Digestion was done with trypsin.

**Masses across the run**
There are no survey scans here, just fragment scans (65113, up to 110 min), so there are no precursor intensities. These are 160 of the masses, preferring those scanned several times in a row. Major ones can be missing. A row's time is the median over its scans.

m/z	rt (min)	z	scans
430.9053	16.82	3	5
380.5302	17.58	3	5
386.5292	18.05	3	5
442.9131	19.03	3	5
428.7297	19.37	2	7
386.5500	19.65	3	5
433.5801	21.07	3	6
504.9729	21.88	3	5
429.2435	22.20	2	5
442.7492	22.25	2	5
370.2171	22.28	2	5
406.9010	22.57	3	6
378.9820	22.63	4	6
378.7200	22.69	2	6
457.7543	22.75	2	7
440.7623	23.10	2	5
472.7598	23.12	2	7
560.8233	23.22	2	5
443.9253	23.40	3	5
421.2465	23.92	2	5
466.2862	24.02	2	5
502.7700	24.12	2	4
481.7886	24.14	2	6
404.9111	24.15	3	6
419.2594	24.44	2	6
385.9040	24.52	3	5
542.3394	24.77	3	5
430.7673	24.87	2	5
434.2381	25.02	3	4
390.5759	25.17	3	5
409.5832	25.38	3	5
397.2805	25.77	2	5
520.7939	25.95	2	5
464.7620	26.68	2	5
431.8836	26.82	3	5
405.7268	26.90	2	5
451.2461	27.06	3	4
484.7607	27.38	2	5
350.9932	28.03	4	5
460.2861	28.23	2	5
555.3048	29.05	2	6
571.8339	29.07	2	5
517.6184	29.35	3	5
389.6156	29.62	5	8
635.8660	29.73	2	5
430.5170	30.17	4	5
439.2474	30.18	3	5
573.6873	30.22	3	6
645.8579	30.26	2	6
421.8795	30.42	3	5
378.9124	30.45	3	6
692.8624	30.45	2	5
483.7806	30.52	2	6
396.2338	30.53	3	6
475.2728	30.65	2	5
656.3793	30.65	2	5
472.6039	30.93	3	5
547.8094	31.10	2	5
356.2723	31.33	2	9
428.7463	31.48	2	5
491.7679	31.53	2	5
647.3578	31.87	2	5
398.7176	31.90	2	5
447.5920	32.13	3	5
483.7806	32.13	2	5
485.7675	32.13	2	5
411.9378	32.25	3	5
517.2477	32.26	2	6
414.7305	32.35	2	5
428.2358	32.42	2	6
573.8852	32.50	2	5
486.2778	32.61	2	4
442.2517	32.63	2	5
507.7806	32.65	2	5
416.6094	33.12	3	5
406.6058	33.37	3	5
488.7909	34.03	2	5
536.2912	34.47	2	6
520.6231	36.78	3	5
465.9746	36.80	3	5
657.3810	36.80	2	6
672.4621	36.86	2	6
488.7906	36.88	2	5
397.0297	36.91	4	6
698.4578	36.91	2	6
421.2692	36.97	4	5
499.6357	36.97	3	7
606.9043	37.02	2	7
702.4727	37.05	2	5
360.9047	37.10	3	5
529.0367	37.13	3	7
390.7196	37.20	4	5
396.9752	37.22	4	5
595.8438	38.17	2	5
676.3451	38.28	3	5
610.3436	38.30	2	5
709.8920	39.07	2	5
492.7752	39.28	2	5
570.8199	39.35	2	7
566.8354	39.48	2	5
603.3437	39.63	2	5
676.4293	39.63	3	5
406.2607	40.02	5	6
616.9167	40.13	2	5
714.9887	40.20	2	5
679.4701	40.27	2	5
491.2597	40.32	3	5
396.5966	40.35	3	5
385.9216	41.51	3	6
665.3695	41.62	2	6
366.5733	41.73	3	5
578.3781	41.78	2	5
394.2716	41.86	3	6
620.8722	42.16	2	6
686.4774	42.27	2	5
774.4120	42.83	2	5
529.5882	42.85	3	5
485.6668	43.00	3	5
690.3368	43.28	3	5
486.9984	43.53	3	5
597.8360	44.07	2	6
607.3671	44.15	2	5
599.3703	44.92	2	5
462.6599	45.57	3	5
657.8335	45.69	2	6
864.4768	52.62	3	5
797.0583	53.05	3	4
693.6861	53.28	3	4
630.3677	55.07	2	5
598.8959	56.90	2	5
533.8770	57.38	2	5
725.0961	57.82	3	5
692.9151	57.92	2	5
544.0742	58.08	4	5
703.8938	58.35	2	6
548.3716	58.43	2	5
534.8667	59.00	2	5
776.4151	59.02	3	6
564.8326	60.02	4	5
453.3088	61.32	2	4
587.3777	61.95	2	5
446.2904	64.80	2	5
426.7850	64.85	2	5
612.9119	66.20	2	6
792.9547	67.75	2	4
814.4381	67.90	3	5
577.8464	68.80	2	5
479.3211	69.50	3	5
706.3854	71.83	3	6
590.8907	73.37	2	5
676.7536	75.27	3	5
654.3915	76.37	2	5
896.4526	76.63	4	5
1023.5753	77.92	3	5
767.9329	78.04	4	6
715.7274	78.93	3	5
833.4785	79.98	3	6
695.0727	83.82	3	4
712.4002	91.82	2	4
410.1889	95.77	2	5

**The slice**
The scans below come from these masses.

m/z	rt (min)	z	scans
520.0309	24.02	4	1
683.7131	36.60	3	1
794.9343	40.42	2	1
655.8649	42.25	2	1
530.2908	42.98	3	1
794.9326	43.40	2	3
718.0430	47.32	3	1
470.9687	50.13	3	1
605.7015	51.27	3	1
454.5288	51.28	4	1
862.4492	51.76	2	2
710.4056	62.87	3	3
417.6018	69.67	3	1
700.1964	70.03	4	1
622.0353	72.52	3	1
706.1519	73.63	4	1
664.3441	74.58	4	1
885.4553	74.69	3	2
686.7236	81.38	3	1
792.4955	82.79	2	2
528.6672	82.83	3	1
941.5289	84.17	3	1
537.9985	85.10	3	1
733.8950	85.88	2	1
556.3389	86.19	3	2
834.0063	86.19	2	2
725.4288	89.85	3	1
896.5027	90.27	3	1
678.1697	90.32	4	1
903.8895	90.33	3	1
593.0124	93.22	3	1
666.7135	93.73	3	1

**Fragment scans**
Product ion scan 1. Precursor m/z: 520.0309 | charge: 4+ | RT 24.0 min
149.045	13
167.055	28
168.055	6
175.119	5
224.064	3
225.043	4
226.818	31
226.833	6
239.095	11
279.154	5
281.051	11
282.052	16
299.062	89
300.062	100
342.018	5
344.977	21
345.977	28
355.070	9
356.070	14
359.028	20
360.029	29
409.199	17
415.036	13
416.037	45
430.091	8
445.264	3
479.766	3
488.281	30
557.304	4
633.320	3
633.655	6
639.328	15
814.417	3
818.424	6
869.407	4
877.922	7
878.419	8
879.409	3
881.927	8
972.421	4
Proposed peptide: (+304.21)-HDVK(+304.21)GDNEENRR, 0.90
Peak labels: 175.119 is y1, 445.264 is y3, 409.199 is y6^2, 818.424 is y11^2, 557.304 is b2, 279.154 is b2^2, 972.421 is y8-NH3

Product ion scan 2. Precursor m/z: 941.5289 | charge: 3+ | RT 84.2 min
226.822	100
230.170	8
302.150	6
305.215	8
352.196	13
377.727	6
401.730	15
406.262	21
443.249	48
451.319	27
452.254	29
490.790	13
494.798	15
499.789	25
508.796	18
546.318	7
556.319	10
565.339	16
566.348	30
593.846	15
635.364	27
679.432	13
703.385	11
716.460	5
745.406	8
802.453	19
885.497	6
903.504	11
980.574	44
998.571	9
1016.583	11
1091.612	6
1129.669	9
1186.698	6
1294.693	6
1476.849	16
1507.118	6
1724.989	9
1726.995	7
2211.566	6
Proposed peptide: (+304.21)-NHFVTILGTIQGEQPGFIN(+0.98)K(+304.21), 0.99
Peak labels: 451.319 is y1, 566.348 is y2, 679.432 is y3, 980.574 is y6, 490.790 is y6^2, 1294.693 is y9, 556.319 is b2, 703.385 is b3, 352.196 is b3^2, 802.453 is b4, 401.730 is b4^2, 903.504 is b5, 452.254 is b5^2, 1016.583 is b6, 508.796 is b6^2, 1129.669 is b7, 565.339 is b7^2, 1186.698 is b8, 593.846 is b8^2, 1091.612 is y7-NH3, 885.497 is b5-H2O, 443.249 is b5-H2O^2, 998.571 is b6-H2O, 499.789 is b6-H2O^2, 635.364 is b9-H2O^2, 302.150 is PGF internal, 305.215 is cleaved tag

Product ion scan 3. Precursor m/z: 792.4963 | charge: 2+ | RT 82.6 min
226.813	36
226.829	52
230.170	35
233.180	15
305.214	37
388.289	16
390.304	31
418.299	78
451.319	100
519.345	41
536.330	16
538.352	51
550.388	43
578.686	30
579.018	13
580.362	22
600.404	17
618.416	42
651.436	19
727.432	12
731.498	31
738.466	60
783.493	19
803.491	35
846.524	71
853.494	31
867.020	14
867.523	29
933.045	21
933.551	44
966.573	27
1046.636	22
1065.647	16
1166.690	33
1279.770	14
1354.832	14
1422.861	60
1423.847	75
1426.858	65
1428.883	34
Proposed peptide: (+304.21)-LTVLDSLSK(+304.21), 0.99
Peak labels: 451.319 is y1, 538.352 is y2, 651.436 is y3, 738.466 is y4, 853.494 is y5, 966.573 is y6, 1065.647 is y7, 1166.690 is y8, 418.299 is b1, 519.345 is b2, 618.416 is b3, 731.498 is b4, 846.524 is b5, 933.551 is b6, 1046.636 is b7, 600.404 is b3-H2O, 390.304 is a1, 783.493 is precursor-H2O^2, 305.214 is cleaved tag

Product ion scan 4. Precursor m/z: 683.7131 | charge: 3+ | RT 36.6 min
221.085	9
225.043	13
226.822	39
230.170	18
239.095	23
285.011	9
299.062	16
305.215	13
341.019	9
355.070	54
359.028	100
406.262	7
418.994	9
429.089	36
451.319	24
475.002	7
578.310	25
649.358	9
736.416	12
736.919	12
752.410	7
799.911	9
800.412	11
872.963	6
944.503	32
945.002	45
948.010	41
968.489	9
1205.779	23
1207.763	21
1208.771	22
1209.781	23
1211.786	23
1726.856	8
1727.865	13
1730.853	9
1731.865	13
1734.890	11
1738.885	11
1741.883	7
Proposed peptide: (+304.21)-TGDAK(+304.21)SEGEDK(+304.21), 0.90
Peak labels: 451.319 is y1, 752.410 is y4, 968.489 is y6, 736.416 is y8^2, 406.262 is b1, 578.310 is b3, 799.911 is b10^2, 305.215 is cleaved tag, 736.919 is y8^2 isotope, 800.412 is b10^2 isotope

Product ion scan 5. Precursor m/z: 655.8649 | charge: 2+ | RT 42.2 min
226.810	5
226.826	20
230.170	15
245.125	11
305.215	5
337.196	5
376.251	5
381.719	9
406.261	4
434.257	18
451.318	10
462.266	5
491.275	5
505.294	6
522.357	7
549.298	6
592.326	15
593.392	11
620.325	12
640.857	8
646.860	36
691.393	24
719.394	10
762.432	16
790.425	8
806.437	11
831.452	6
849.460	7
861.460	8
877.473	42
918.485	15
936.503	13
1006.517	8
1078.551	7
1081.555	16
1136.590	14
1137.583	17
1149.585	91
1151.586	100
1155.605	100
Proposed peptide: (+304.21)-EASVASSISR, 0.99
Peak labels: 462.266 is y4, 549.298 is y5, 719.394 is y7, 806.437 is y8, 877.473 is y9, 434.257 is b1, 505.294 is b2, 592.326 is b3, 691.393 is b4, 762.432 is b5, 849.460 is b6, 936.503 is b7, 245.125 is y2-NH3, 831.452 is b6-H2O, 918.485 is b7-H2O, 406.261 is a1, 646.860 is precursor-H2O^2, 305.215 is cleaved tag

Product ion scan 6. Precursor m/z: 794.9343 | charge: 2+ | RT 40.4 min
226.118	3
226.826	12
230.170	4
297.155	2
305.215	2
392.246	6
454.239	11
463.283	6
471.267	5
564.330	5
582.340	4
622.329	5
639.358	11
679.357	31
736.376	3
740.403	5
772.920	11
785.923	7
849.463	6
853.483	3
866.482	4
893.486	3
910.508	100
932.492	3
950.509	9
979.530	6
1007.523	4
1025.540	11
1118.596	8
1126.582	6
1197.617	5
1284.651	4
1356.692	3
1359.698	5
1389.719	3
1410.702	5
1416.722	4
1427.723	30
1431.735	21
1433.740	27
Proposed peptide: (+304.21)-SATN(+0.98)GLTPAPQAR, 0.99
Peak labels: 471.267 is y4, 639.358 is y6, 740.403 is y7, 853.483 is y8, 910.508 is y9, 1025.540 is y10, 1126.582 is y11, 1197.617 is y12, 392.246 is b1, 463.283 is b2, 564.330 is b3, 679.357 is b4, 736.376 is b5, 849.463 is b6, 950.509 is b7, 1118.596 is b9, 454.239 is y4-NH3, 622.329 is y6-NH3, 893.486 is y9-NH3, 1007.523 is y10-H2O, 932.492 is b7-H2O, 785.923 is precursor-H2O^2, 226.118 is PQ internal, 297.155 is APQ internal, 305.215 is cleaved tag

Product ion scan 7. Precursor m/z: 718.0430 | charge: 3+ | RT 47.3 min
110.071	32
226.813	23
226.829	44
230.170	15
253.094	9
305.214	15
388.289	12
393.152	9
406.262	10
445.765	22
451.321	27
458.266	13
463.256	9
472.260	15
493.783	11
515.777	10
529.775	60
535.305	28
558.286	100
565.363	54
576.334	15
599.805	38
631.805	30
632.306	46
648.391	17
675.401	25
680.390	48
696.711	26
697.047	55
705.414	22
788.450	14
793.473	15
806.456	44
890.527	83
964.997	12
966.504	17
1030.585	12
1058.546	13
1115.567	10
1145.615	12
Proposed peptide: (+304.21)-TEIGTHDGM(+15.99)PLDNK(+304.21), 0.99
Peak labels: 451.321 is y1, 565.363 is y2, 680.390 is y3, 793.473 is y4, 890.527 is y5, 445.765 is y5^2, 406.262 is b1, 535.305 is b2, 648.391 is b3, 705.414 is b4, 806.456 is b5, 472.260 is b6^2, 1058.546 is b7, 529.775 is b7^2, 1115.567 is b8, 558.286 is b8^2, 631.805 is b9^2, 1030.585 is y7-CH4SO, 1145.615 is y8-CH4SO, 788.450 is b5-H2O, 463.256 is b6-H2O^2, 696.711 is precursor-CH4SO^3, 253.094 is HD internal, 110.071 is imm. H, 305.214 is cleaved tag, 632.306 is b9^2 isotope, 697.047 is precursor-CH4SO^3 isotope

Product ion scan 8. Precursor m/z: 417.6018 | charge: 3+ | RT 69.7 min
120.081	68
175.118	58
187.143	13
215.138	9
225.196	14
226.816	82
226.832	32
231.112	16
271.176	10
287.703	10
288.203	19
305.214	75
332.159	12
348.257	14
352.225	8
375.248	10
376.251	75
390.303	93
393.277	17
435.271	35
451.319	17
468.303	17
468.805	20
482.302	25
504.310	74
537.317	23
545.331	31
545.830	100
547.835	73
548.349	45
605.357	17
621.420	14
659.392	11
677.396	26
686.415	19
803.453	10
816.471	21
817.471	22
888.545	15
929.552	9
Proposed peptide: (+304.21)-LRELFLR, 0.99
Peak labels: 175.118 is y1, 288.203 is y2, 435.271 is y3, 548.349 is y4, 677.396 is y5, 287.703 is b2^2, 352.225 is b3^2, 482.302 is b5^2, 271.176 is y2-NH3, 659.392 is y5-H2O, 816.471 is y6-NH3, 686.415 is b3-NH3, 390.303 is a1, 120.081 is imm. F, 305.214 is cleaved tag, 817.471 is y6-NH3 isotope

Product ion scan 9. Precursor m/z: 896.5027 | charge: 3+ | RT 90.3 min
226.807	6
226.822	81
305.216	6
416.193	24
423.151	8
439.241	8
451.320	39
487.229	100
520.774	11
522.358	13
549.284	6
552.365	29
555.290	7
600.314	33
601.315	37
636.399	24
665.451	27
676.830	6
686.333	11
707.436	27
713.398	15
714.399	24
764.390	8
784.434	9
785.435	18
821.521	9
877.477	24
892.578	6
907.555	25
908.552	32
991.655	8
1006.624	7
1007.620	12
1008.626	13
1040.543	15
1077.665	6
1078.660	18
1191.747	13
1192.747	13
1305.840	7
Proposed peptide: (+304.21)-GPMSSLYGSDALGGVVNIITK(+304.21), 0.90
Peak labels: 451.320 is y1, 552.365 is y2, 665.451 is y3, 892.578 is y5, 991.655 is y6, 764.390 is b5, 877.477 is b6, 1040.543 is b7, 423.151 is YGSD internal, 305.216 is cleaved tag

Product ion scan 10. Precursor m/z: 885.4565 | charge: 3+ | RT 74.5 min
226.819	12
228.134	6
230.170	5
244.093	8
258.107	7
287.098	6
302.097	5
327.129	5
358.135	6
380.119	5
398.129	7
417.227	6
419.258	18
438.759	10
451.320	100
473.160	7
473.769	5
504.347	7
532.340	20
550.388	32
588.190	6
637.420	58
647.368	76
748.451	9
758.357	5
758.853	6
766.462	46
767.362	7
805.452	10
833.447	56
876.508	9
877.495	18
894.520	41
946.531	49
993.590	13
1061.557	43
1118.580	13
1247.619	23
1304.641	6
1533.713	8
Proposed peptide: (+304.21)-NIDWLDGEGNDQVQESVK(+304.21), 0.99
Peak labels: 451.320 is y1, 550.388 is y2, 637.420 is y3, 766.462 is y4, 894.520 is y5, 993.590 is y6, 419.258 is b1, 532.340 is b2, 647.368 is b3, 833.447 is b4, 946.531 is b5, 1061.557 is b6, 1118.580 is b7, 1247.619 is b8, 1304.641 is b9, 1533.713 is b11, 748.451 is y4-H2O, 876.508 is y5-H2O, 877.495 is y5-NH3, 438.759 is y5-H2O^2, 504.347 is a2, 805.452 is a4, 228.134 is QV internal, 244.093 is DQ internal, 258.107 is QE internal, 287.098 is GND internal, 302.097 is DGE internal, 358.135 is NDQ internal

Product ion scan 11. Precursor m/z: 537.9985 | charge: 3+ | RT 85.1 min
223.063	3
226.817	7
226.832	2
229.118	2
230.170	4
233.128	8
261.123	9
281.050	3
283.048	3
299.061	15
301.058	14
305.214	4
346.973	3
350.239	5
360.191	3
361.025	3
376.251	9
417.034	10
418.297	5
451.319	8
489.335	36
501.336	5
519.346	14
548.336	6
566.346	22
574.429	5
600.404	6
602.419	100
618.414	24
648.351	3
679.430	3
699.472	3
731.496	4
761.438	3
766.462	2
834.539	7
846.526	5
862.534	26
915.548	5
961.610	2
Compared with scan 3, the neutral mass is about 28.00 Da heavier. Shared peaks include scan 3's b1, b2, b3, b4, b5 and y1. Shifted by that mass: that scan's y2 to 566.346, y3 to 679.430, y4 to 766.462.
Proposed peptide: (+304.21)-LTVLDSLS(+27.99)K(+304.21), 0.90
Peak labels: 451.319 is y1, 566.346 is y2, 679.430 is y3, 766.462 is y4, 418.297 is b1, 519.346 is b2, 618.414 is b3, 731.496 is b4, 846.526 is b5, 548.336 is y2-H2O, 501.336 is b2-H2O, 600.404 is b3-H2O, 915.548 is b6-H2O, 305.214 is cleaved tag

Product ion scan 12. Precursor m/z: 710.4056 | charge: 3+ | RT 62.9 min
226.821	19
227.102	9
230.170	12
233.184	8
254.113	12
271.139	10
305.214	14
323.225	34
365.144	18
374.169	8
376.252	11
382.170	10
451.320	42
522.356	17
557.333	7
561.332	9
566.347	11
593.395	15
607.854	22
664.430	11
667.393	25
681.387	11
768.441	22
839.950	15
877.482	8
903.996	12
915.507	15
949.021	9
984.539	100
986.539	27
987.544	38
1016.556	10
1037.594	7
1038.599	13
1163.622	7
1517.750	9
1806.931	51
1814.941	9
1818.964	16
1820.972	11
Proposed peptide: (+304.21)-AEM(+15.99)PGPLK(+304.21)DN(+0.98)K(+304.21), 0.65; alternatively (+304.21)-AEMP(+15.99)GPLK(+304.21)DN(+0.98)K(+304.21), 0.25
Peak labels (best match): 451.320 is y1, 566.347 is y2, 681.387 is y3, 557.333 is y4^2, 877.482 is y10^2, 376.252 is b1, 1016.556 is b7, 839.950 is b10^2, 305.214 is cleaved tag

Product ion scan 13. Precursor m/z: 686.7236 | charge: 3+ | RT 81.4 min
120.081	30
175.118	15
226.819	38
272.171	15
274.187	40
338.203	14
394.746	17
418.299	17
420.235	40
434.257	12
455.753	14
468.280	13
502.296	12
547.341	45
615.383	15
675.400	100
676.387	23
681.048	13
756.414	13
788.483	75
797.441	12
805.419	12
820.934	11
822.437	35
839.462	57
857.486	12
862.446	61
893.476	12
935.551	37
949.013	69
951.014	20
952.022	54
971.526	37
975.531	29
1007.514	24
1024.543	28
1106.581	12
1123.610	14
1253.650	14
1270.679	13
Proposed peptide: (+304.21)-IEQIFVNAPAGWRPR, 0.99
Peak labels: 175.118 is y1, 272.171 is y2, 839.462 is y7, 420.235 is y7^2, 455.753 is y8^2, 1024.543 is y9, 1123.610 is y10, 1270.679 is y11, 756.414 is y13^2, 820.934 is y14^2, 418.299 is b1, 547.341 is b2, 675.400 is b3, 788.483 is b4, 935.551 is b5, 822.437 is y7-NH3, 893.476 is y8-NH3, 1007.514 is y9-NH3, 1106.581 is y10-NH3, 1253.650 is y11-NH3, 681.048 is precursor-NH3^3, 120.081 is imm. F
Likely also present: (+304.21)-EIEEGLINNQILDVR (3+, m/z 687.05): 274.187 is y2, 502.296 is y4, 615.383 is y5, 676.387 is b3, 857.486 is y7, 862.446 is b5, 971.526 is y8, 975.531 is b6

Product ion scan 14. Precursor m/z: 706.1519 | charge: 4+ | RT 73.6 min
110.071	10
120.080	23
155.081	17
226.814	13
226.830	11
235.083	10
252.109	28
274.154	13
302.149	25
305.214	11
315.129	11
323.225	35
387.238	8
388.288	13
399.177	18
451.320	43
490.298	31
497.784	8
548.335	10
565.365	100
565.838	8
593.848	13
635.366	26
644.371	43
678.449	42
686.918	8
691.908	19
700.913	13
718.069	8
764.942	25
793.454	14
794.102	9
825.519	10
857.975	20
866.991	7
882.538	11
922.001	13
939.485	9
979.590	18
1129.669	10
Against scan 2, this peptide measures about 0.99 Da lighter. Recurring here: that scan's b7, b8^2 and y1. Moved by the same mass, divided by the ion's charge: that scan's y2 to 565.365, y3 to 678.449, y6 to 979.590, y6^2 to 490.298.
Proposed peptide: (+304.21)-NHFVTILGTIQGEQPGFINK(+304.21), 0.99
Peak labels: 451.320 is y1, 565.365 is y2, 678.449 is y3, 825.519 is y4, 882.538 is y5, 979.590 is y6, 490.298 is y6^2, 1129.669 is b7, 593.848 is b8^2, 644.371 is b9^2, 700.913 is b10^2, 764.942 is b11^2, 793.454 is b12^2, 857.975 is b13^2, 922.001 is b14^2, 548.335 is y2-NH3, 635.366 is b9-H2O^2, 691.908 is b10-H2O^2, 155.081 is PG internal, 302.149 is PGF internal, 315.129 is QGE internal, 110.071 is imm. H, 120.080 is imm. F, 305.214 is cleaved tag

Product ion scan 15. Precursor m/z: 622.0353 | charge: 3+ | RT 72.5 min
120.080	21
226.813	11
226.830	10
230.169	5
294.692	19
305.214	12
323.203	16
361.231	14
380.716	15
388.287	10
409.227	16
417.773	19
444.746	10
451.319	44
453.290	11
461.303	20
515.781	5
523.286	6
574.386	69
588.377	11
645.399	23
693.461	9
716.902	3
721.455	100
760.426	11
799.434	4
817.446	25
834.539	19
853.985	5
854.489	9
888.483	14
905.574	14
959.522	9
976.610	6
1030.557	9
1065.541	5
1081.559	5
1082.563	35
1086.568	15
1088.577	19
Proposed peptide: (+304.21)-GVLFIAAAGN(+0.98)GHK(+304.21), 0.99
Peak labels: 451.319 is y1, 588.377 is y2, 294.692 is y2^2, 645.399 is y3, 323.203 is y3^2, 760.426 is y4, 380.716 is y4^2, 817.446 is y5, 409.227 is y5^2, 888.483 is y6, 444.746 is y6^2, 959.522 is y7, 1030.557 is y8, 515.781 is y8^2, 461.303 is b2, 574.386 is b3, 721.455 is b4, 834.539 is b5, 905.574 is b6, 976.610 is b7, 693.461 is a4, 120.080 is imm. F, 305.214 is cleaved tag

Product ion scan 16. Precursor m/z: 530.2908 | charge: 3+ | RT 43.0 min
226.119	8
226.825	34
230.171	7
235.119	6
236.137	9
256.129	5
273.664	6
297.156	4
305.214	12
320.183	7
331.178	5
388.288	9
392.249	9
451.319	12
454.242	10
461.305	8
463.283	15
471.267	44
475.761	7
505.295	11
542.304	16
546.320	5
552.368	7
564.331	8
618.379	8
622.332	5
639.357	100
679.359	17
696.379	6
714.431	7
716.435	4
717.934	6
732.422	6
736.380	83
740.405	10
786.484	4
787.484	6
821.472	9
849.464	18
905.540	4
The same neutral mass as scan 6, at another charge, but 3 min later. The peaks in common include that scan's b2, b3, b4, b5, b6, y4, y6 and y7.
Proposed peptide: (+304.21)-SATN(+0.98)GLTPAPQAR, 0.99
Peak labels: 471.267 is y4, 236.137 is y4^2, 542.304 is y5, 639.357 is y6, 320.183 is y6^2, 740.405 is y7, 392.249 is b1, 463.283 is b2, 564.331 is b3, 679.359 is b4, 736.380 is b5, 849.464 is b6, 454.242 is y4-NH3, 622.332 is y6-NH3, 546.320 is b3-H2O, 821.472 is a6, 226.119 is PQ internal, 297.156 is APQ internal, 305.214 is cleaved tag

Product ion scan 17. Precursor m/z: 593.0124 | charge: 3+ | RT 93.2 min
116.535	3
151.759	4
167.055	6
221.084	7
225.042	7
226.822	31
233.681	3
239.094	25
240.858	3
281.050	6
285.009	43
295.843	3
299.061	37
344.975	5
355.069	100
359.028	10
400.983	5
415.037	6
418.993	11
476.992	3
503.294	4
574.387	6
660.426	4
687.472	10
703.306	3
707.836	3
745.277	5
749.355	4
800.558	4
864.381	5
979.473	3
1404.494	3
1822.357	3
Proposed peptide: (+304.21)-IVGLIIDMDSLQR, 0.90
Peak labels: 503.294 is y4, 749.355 is y6, 864.381 is y7, 574.387 is b3, 687.472 is b4, 800.558 is b5

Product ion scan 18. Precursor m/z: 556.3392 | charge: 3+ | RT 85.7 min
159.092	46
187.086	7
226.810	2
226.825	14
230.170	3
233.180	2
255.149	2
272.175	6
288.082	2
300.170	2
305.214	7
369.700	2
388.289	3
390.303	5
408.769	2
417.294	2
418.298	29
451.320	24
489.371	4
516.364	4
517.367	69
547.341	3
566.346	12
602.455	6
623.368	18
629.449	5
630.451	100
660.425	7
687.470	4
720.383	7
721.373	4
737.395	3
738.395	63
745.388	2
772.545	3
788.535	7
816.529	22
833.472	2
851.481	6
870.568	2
Proposed peptide: (+304.21)-LVIWIN(+0.98)GDK(+304.21), 0.90
Peak labels: 451.320 is y1, 566.346 is y2, 623.368 is y3, 738.395 is y4, 369.700 is y4^2, 851.481 is y5, 418.298 is b1, 517.367 is b2, 630.451 is b3, 816.529 is b4, 720.383 is y4-H2O, 721.373 is y4-NH3, 833.472 is y5-H2O, 390.303 is a1, 489.371 is a2, 602.455 is a3, 788.535 is a4, 272.175 is IW-CO internal, 288.082 is N(+0.98)GD internal, 300.170 is IW internal, 159.092 is imm. W, 305.214 is cleaved tag

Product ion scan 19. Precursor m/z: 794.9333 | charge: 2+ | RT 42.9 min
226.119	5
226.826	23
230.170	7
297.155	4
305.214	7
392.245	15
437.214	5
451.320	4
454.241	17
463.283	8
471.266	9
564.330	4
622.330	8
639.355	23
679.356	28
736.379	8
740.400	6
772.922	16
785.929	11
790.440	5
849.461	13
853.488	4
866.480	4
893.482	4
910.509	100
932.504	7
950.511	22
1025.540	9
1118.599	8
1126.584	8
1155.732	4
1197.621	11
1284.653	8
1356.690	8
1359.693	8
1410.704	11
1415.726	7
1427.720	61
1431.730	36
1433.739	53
The same neutral mass as scan 16, at another charge and at about the same time. Recurring here: scan 16's b2, b3, b4, b5, b6, y4, y6 and y7.
Proposed peptide: (+304.21)-SATN(+0.98)GLTPAPQAR, 0.99
Peak labels: 471.266 is y4, 639.355 is y6, 740.400 is y7, 853.488 is y8, 910.509 is y9, 1025.540 is y10, 1126.584 is y11, 1197.621 is y12, 392.245 is b1, 463.283 is b2, 564.330 is b3, 679.356 is b4, 736.379 is b5, 849.461 is b6, 950.511 is b7, 1118.599 is b9, 454.241 is y4-NH3, 622.330 is y6-NH3, 893.482 is y9-NH3, 932.504 is b7-H2O, 785.929 is precursor-H2O^2, 226.119 is PQ internal, 297.155 is APQ internal, 305.214 is cleaved tag

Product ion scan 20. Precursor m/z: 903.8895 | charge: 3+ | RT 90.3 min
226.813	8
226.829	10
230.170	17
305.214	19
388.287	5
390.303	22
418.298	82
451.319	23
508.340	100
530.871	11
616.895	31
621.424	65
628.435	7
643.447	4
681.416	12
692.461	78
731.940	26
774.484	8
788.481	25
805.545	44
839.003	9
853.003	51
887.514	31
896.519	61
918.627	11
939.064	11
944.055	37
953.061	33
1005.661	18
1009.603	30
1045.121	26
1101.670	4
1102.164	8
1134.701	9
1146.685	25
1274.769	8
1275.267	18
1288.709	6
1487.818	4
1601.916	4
Proposed peptide: (+304.21)-LPLK(+304.21)GDETLESLLALGK(+304.21), 0.99
Peak labels: 451.319 is y1, 508.340 is y2, 621.424 is y3, 692.461 is y4, 805.545 is y5, 918.627 is y6, 1005.661 is y7, 1134.701 is y8, 1146.685 is y16^2, 418.298 is b1, 628.435 is b3, 530.871 is b4^2, 616.895 is b6^2, 681.416 is b7^2, 731.940 is b8^2, 788.481 is b9^2, 853.003 is b10^2, 896.519 is b11^2, 953.061 is b12^2, 1009.603 is b13^2, 1045.121 is b14^2, 1101.670 is b15^2, 887.514 is b11-H2O^2, 944.055 is b12-H2O^2, 390.303 is a1, 643.447 is PLK(+304.21) internal, 305.214 is cleaved tag, 1102.164 is b15^2 isotope

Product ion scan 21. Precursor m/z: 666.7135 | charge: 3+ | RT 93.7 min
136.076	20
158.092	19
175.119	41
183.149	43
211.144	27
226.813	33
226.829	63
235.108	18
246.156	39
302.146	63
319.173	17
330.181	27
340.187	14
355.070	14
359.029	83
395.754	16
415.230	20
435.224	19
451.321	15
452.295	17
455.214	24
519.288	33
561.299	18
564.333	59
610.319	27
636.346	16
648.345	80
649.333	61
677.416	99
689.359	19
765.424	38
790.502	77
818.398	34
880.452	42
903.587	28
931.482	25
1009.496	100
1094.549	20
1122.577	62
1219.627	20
Proposed peptide: (+304.21)-TSAILLYLEQLSDAR at M+1, 0.99
Peak labels: 175.119 is y1, 246.156 is y2, 561.299 is y5, 689.359 is y6, 818.398 is y7, 931.482 is y8, 1094.549 is y9, 564.333 is b3, 677.416 is b4, 790.502 is b5, 903.587 is b6, 158.092 is y1-NH3, 136.076 is imm. Y

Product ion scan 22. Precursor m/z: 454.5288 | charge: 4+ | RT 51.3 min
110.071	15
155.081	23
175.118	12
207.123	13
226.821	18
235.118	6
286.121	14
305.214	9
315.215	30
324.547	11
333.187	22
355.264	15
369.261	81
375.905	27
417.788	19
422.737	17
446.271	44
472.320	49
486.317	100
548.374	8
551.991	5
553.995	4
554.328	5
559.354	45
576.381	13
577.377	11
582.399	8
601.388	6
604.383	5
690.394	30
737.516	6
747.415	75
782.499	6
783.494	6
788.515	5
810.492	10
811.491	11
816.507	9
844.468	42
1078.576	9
Proposed peptide: (+304.21)-K(+304.21)PHPGMLLSAR, 0.85; alternatively (+304.21)-K(+304.21)PHPGMLISAR, 0.15
Peak labels (best match): 175.118 is y1, 333.187 is y3, 446.271 is y4, 559.354 is y5, 690.394 is y6, 747.415 is y7, 844.468 is y8, 422.737 is y8^2, 1078.576 is y10, 737.516 is b1, 369.261 is b1^2, 417.788 is b2^2, 486.317 is b3^2, 324.547 is b3^3, 375.905 is b5^3, 155.081 is PG internal, 207.123 is PH-CO internal, 235.118 is PH internal, 286.121 is PGM internal, 110.071 is imm. H, 305.214 is cleaved tag

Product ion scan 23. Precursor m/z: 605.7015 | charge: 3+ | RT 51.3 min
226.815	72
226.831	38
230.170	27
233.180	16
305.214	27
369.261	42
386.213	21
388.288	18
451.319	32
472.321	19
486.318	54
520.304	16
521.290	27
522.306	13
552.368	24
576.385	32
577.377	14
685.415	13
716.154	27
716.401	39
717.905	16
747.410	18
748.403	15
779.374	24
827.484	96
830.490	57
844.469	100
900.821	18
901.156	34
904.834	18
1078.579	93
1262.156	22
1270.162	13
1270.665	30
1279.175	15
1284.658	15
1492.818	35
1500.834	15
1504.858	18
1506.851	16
Same neutral mass as scan 22, at another charge and at about the same time. Shared peaks include that scan's b1^2, b3^2, y7, y8 and y10.
Proposed peptide: (+304.21)-K(+304.21)PHPGMLLSAR, 0.75; alternatively (+304.21)-K(+304.21)PHPGMLISAR, 0.10
Peak labels (best match): 747.410 is y7, 844.469 is y8, 1078.579 is y10, 369.261 is b1^2, 486.318 is b3^2, 685.415 is b7^2, 305.214 is cleaved tag

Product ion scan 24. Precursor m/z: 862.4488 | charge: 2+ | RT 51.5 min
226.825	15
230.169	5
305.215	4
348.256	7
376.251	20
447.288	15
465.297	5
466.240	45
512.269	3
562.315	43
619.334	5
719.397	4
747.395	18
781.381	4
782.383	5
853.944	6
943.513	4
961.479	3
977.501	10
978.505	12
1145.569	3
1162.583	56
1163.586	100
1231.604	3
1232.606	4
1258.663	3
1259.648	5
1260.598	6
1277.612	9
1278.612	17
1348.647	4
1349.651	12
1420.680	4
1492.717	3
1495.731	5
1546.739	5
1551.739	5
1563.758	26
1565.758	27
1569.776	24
Proposed peptide: (+304.21)-AAN(+0.98)GQPVSLDQYR, 0.99
Peak labels: 466.240 is y3, 781.381 is y6, 977.501 is y8, 1162.583 is y10, 1277.612 is y11, 1348.647 is y12, 376.251 is b1, 447.288 is b2, 562.315 is b3, 619.334 is b4, 747.395 is b5, 943.513 is b7, 1258.663 is b10, 348.256 is a1, 719.397 is a5, 853.944 is precursor-NH3^2, 512.269 is PVSLD internal, 305.215 is cleaved tag, 978.505 is y8 isotope

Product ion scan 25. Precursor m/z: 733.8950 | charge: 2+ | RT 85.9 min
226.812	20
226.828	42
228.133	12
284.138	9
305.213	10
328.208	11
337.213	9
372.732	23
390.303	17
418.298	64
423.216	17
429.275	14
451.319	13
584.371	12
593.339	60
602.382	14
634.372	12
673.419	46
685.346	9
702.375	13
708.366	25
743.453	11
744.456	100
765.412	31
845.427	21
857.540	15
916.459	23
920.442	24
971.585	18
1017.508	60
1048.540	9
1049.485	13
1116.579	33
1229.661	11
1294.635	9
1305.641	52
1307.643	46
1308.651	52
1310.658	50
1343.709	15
Proposed peptide: (+304.21)-LESMPWLMR, 0.99
Peak labels: 702.375 is y5, 920.442 is y7, 1049.485 is y8, 418.298 is b1, 634.372 is b3, 765.412 is b4, 1048.540 is b6, 685.346 is y5-NH3, 390.303 is a1, 305.213 is cleaved tag

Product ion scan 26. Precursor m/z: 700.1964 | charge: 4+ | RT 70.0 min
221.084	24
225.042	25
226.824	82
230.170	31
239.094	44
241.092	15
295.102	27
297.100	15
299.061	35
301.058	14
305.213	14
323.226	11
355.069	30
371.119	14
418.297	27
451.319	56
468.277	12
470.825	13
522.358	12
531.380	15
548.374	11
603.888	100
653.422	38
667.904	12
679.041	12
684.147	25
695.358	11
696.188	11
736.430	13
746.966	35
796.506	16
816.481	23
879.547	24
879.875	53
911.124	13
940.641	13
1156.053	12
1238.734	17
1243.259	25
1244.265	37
Proposed peptide: (+304.21)-IIK(+304.21)QDVPDNLIGK(+304.21)K(+304.21), 0.99
Peak labels: 451.319 is y1, 940.641 is y3, 470.825 is y3^2, 746.966 is y8^2, 796.506 is y9^2, 418.297 is b1, 531.380 is b2, 603.888 is b5^2, 653.422 is b6^2, 816.481 is b9^2, 305.213 is cleaved tag

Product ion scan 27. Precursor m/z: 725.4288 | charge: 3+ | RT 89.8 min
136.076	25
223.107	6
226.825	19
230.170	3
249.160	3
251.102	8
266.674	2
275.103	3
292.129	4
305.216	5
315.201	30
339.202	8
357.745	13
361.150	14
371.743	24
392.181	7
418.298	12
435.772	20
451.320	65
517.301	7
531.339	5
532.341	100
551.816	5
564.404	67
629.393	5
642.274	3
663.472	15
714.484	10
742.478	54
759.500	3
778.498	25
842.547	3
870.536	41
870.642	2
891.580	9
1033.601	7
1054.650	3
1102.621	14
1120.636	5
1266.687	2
Proposed peptide: (+304.21)-LNPLQYSYLDVLK(+304.21), 0.99
Peak labels: 451.320 is y1, 564.404 is y2, 663.472 is y3, 778.498 is y4, 891.580 is y5, 1054.650 is y6, 418.298 is b1, 532.341 is b2, 629.393 is b3, 742.478 is b4, 870.536 is b5, 1033.601 is b6, 1120.636 is b7, 1102.621 is b7-H2O, 714.484 is a4, 842.547 is a5, 223.107 is YS-CO internal, 251.102 is YS internal, 292.129 is QY internal, 339.202 is PLQ internal, 392.181 is YLD internal, 136.076 is imm. Y, 305.216 is cleaved tag

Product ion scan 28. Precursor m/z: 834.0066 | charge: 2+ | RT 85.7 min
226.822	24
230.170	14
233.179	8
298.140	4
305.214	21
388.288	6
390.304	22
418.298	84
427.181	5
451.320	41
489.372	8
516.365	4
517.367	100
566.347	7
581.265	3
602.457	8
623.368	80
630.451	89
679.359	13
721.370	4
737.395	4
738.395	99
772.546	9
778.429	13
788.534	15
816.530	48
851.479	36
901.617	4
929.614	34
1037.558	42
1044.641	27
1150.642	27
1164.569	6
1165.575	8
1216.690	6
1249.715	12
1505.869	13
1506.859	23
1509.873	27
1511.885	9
Same neutral mass as scan 18, at another charge and at about the same time. Recurring here: that scan's b2, b3, b4, y1, y2, y3, y4 and y5.
Proposed peptide: (+304.21)-LVIWIN(+0.98)GDK(+304.21), 0.99
Peak labels: 451.320 is y1, 566.347 is y2, 623.368 is y3, 738.395 is y4, 851.479 is y5, 1037.558 is y6, 1150.642 is y7, 1249.715 is y8, 418.298 is b1, 517.367 is b2, 630.451 is b3, 816.530 is b4, 929.614 is b5, 1044.641 is b6, 1216.690 is b8, 721.370 is y4-NH3, 390.304 is a1, 489.372 is a2, 602.457 is a3, 788.534 is a4, 901.617 is a5, 305.214 is cleaved tag

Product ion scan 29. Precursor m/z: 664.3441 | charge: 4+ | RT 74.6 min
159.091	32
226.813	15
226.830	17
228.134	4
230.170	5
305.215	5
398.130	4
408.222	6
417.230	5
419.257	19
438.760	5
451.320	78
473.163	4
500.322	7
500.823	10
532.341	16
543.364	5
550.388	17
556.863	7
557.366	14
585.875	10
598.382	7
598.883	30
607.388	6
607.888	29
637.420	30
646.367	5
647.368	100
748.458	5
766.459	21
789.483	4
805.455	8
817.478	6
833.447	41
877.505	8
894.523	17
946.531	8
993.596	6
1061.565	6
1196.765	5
The same neutral mass as scan 10, in a different charge state and at about the same time. The peaks in common include scan 10's b5, b6, y1, y2, y3, y4, y5 and y6.
Proposed peptide: (+304.21)-NIDWLDGEGNDQVQESVK(+304.21), 0.99
Peak labels: 451.320 is y1, 550.388 is y2, 637.420 is y3, 766.459 is y4, 894.523 is y5, 993.596 is y6, 419.257 is b1, 532.341 is b2, 647.368 is b3, 833.447 is b4, 946.531 is b5, 1061.565 is b6, 748.458 is y4-H2O, 438.760 is y5-H2O^2, 805.455 is a4, 228.134 is QV internal, 159.091 is imm. W, 305.215 is cleaved tag

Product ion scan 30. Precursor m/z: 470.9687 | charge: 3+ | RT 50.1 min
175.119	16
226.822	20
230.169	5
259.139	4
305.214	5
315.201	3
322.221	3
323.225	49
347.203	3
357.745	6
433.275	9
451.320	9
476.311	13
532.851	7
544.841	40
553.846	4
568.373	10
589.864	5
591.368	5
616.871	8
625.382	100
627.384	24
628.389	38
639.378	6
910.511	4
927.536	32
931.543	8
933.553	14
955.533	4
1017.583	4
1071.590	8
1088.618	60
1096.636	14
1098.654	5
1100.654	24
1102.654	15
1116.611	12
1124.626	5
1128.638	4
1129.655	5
Proposed peptide: (+304.21)-K(+304.21)VDLATR, 0.90
Peak labels: 175.119 is y1, 347.203 is y3, 476.311 is b3^2, 532.851 is b4^2, 568.373 is b5^2, 259.139 is y2-NH3, 305.214 is cleaved tag

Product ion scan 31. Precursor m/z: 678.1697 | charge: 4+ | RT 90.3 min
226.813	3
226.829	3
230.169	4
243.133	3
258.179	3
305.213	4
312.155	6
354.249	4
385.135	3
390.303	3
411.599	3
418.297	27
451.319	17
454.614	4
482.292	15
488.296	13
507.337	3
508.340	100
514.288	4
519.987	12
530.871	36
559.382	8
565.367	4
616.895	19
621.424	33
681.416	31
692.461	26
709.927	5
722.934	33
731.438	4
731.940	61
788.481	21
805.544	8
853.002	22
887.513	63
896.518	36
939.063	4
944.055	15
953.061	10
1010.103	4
The same neutral mass as scan 20, at another charge and at about the same time. Shared peaks include scan 20's b10^2, b11^2, b12^2, y1, y2, y3, y4 and y5.
Proposed peptide: (+304.21)-LPLK(+304.21)GDETLESLLALGK(+304.21), 0.99
Peak labels: 451.319 is y1, 508.340 is y2, 621.424 is y3, 692.461 is y4, 805.544 is y5, 418.297 is b1, 530.871 is b4^2, 559.382 is b5^2, 616.895 is b6^2, 681.416 is b7^2, 731.940 is b8^2, 788.481 is b9^2, 853.002 is b10^2, 896.518 is b11^2, 953.061 is b12^2, 722.934 is b8-H2O^2, 887.513 is b11-H2O^2, 944.055 is b12-H2O^2, 390.303 is a1, 243.133 is LE internal, 305.213 is cleaved tag

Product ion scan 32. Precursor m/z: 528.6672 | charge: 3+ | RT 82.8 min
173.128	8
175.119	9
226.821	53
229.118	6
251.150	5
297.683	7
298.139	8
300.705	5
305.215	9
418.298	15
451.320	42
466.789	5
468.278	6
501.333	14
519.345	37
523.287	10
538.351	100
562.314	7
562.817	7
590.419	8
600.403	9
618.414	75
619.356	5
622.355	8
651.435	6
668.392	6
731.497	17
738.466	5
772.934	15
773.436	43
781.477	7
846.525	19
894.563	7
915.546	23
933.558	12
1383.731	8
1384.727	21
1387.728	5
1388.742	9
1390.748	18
Same neutral mass as scan 3, in a different charge state and at about the same time. Recurring here: scan 3's b3, b4, b5, b6, y1, y2, y3 and y4.
Proposed peptide: (+304.21)-LTVLDSLSK(+304.21), 0.99
Peak labels: 451.320 is y1, 538.351 is y2, 651.435 is y3, 738.466 is y4, 418.298 is b1, 519.345 is b2, 618.414 is b3, 731.497 is b4, 846.525 is b5, 933.558 is b6, 501.333 is b2-H2O, 600.403 is b3-H2O, 915.546 is b6-H2O, 590.419 is a3, 229.118 is LD internal, 305.215 is cleaved tag

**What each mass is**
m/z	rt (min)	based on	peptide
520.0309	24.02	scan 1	(+304.21)-HDVK(+304.21)GDNEENRR
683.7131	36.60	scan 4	(+304.21)-TGDAK(+304.21)SEGEDK(+304.21)
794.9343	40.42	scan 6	(+304.21)-SATN(+0.98)GLTPAPQAR
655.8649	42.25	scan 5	(+304.21)-EASVASSISR
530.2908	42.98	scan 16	(+304.21)-SATN(+0.98)GLTPAPQAR
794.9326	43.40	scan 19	(+304.21)-SATN(+0.98)GLTPAPQAR
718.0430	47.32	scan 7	(+304.21)-TEIGTHDGM(+15.99)PLDNK(+304.21)
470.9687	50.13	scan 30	(+304.21)-K(+304.21)VDLATR
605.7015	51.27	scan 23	(+304.21)-K(+304.21)PHPGMLLSAR (I or L uncertain)
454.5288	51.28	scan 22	(+304.21)-K(+304.21)PHPGMLLSAR
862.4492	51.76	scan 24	(+304.21)-AAN(+0.98)GQPVSLDQYR
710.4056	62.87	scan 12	(+304.21)-AEM(+15.99)PGPLK(+304.21)DN(+0.98)K(+304.21) (site uncertain)
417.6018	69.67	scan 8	(+304.21)-LRELFLR
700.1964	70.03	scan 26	(+304.21)-IIK(+304.21)QDVPDNLIGK(+304.21)K(+304.21)
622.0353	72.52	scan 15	(+304.21)-GVLFIAAAGN(+0.98)GHK(+304.21)
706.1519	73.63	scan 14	(+304.21)-NHFVTILGTIQGEQPGFINK(+304.21)
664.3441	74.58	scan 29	(+304.21)-NIDWLDGEGNDQVQESVK(+304.21)
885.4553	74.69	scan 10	(+304.21)-NIDWLDGEGNDQVQESVK(+304.21)
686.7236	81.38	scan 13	(+304.21)-IEQIFVNAPAGWRPR
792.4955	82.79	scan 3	(+304.21)-LTVLDSLSK(+304.21)
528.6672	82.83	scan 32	(+304.21)-LTVLDSLSK(+304.21)
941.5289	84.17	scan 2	(+304.21)-NHFVTILGTIQGEQPGFIN(+0.98)K(+304.21)
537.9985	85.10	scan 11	(+304.21)-LTVLDSLS(+27.99)K(+304.21)
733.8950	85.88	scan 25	(+304.21)-LESMPWLMR
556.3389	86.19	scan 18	(+304.21)-LVIWIN(+0.98)GDK(+304.21)
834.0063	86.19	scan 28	(+304.21)-LVIWIN(+0.98)GDK(+304.21)
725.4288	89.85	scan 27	(+304.21)-LNPLQYSYLDVLK(+304.21)
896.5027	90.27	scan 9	(+304.21)-GPMSSLYGSDALGGVVNIITK(+304.21)
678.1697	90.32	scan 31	(+304.21)-LPLK(+304.21)GDETLESLLALGK(+304.21)
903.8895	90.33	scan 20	(+304.21)-LPLK(+304.21)GDETLESLLALGK(+304.21)
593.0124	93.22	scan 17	(+304.21)-IVGLIIDMDSLQR
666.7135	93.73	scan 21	(+304.21)-TSAILLYLEQLSDAR at M+1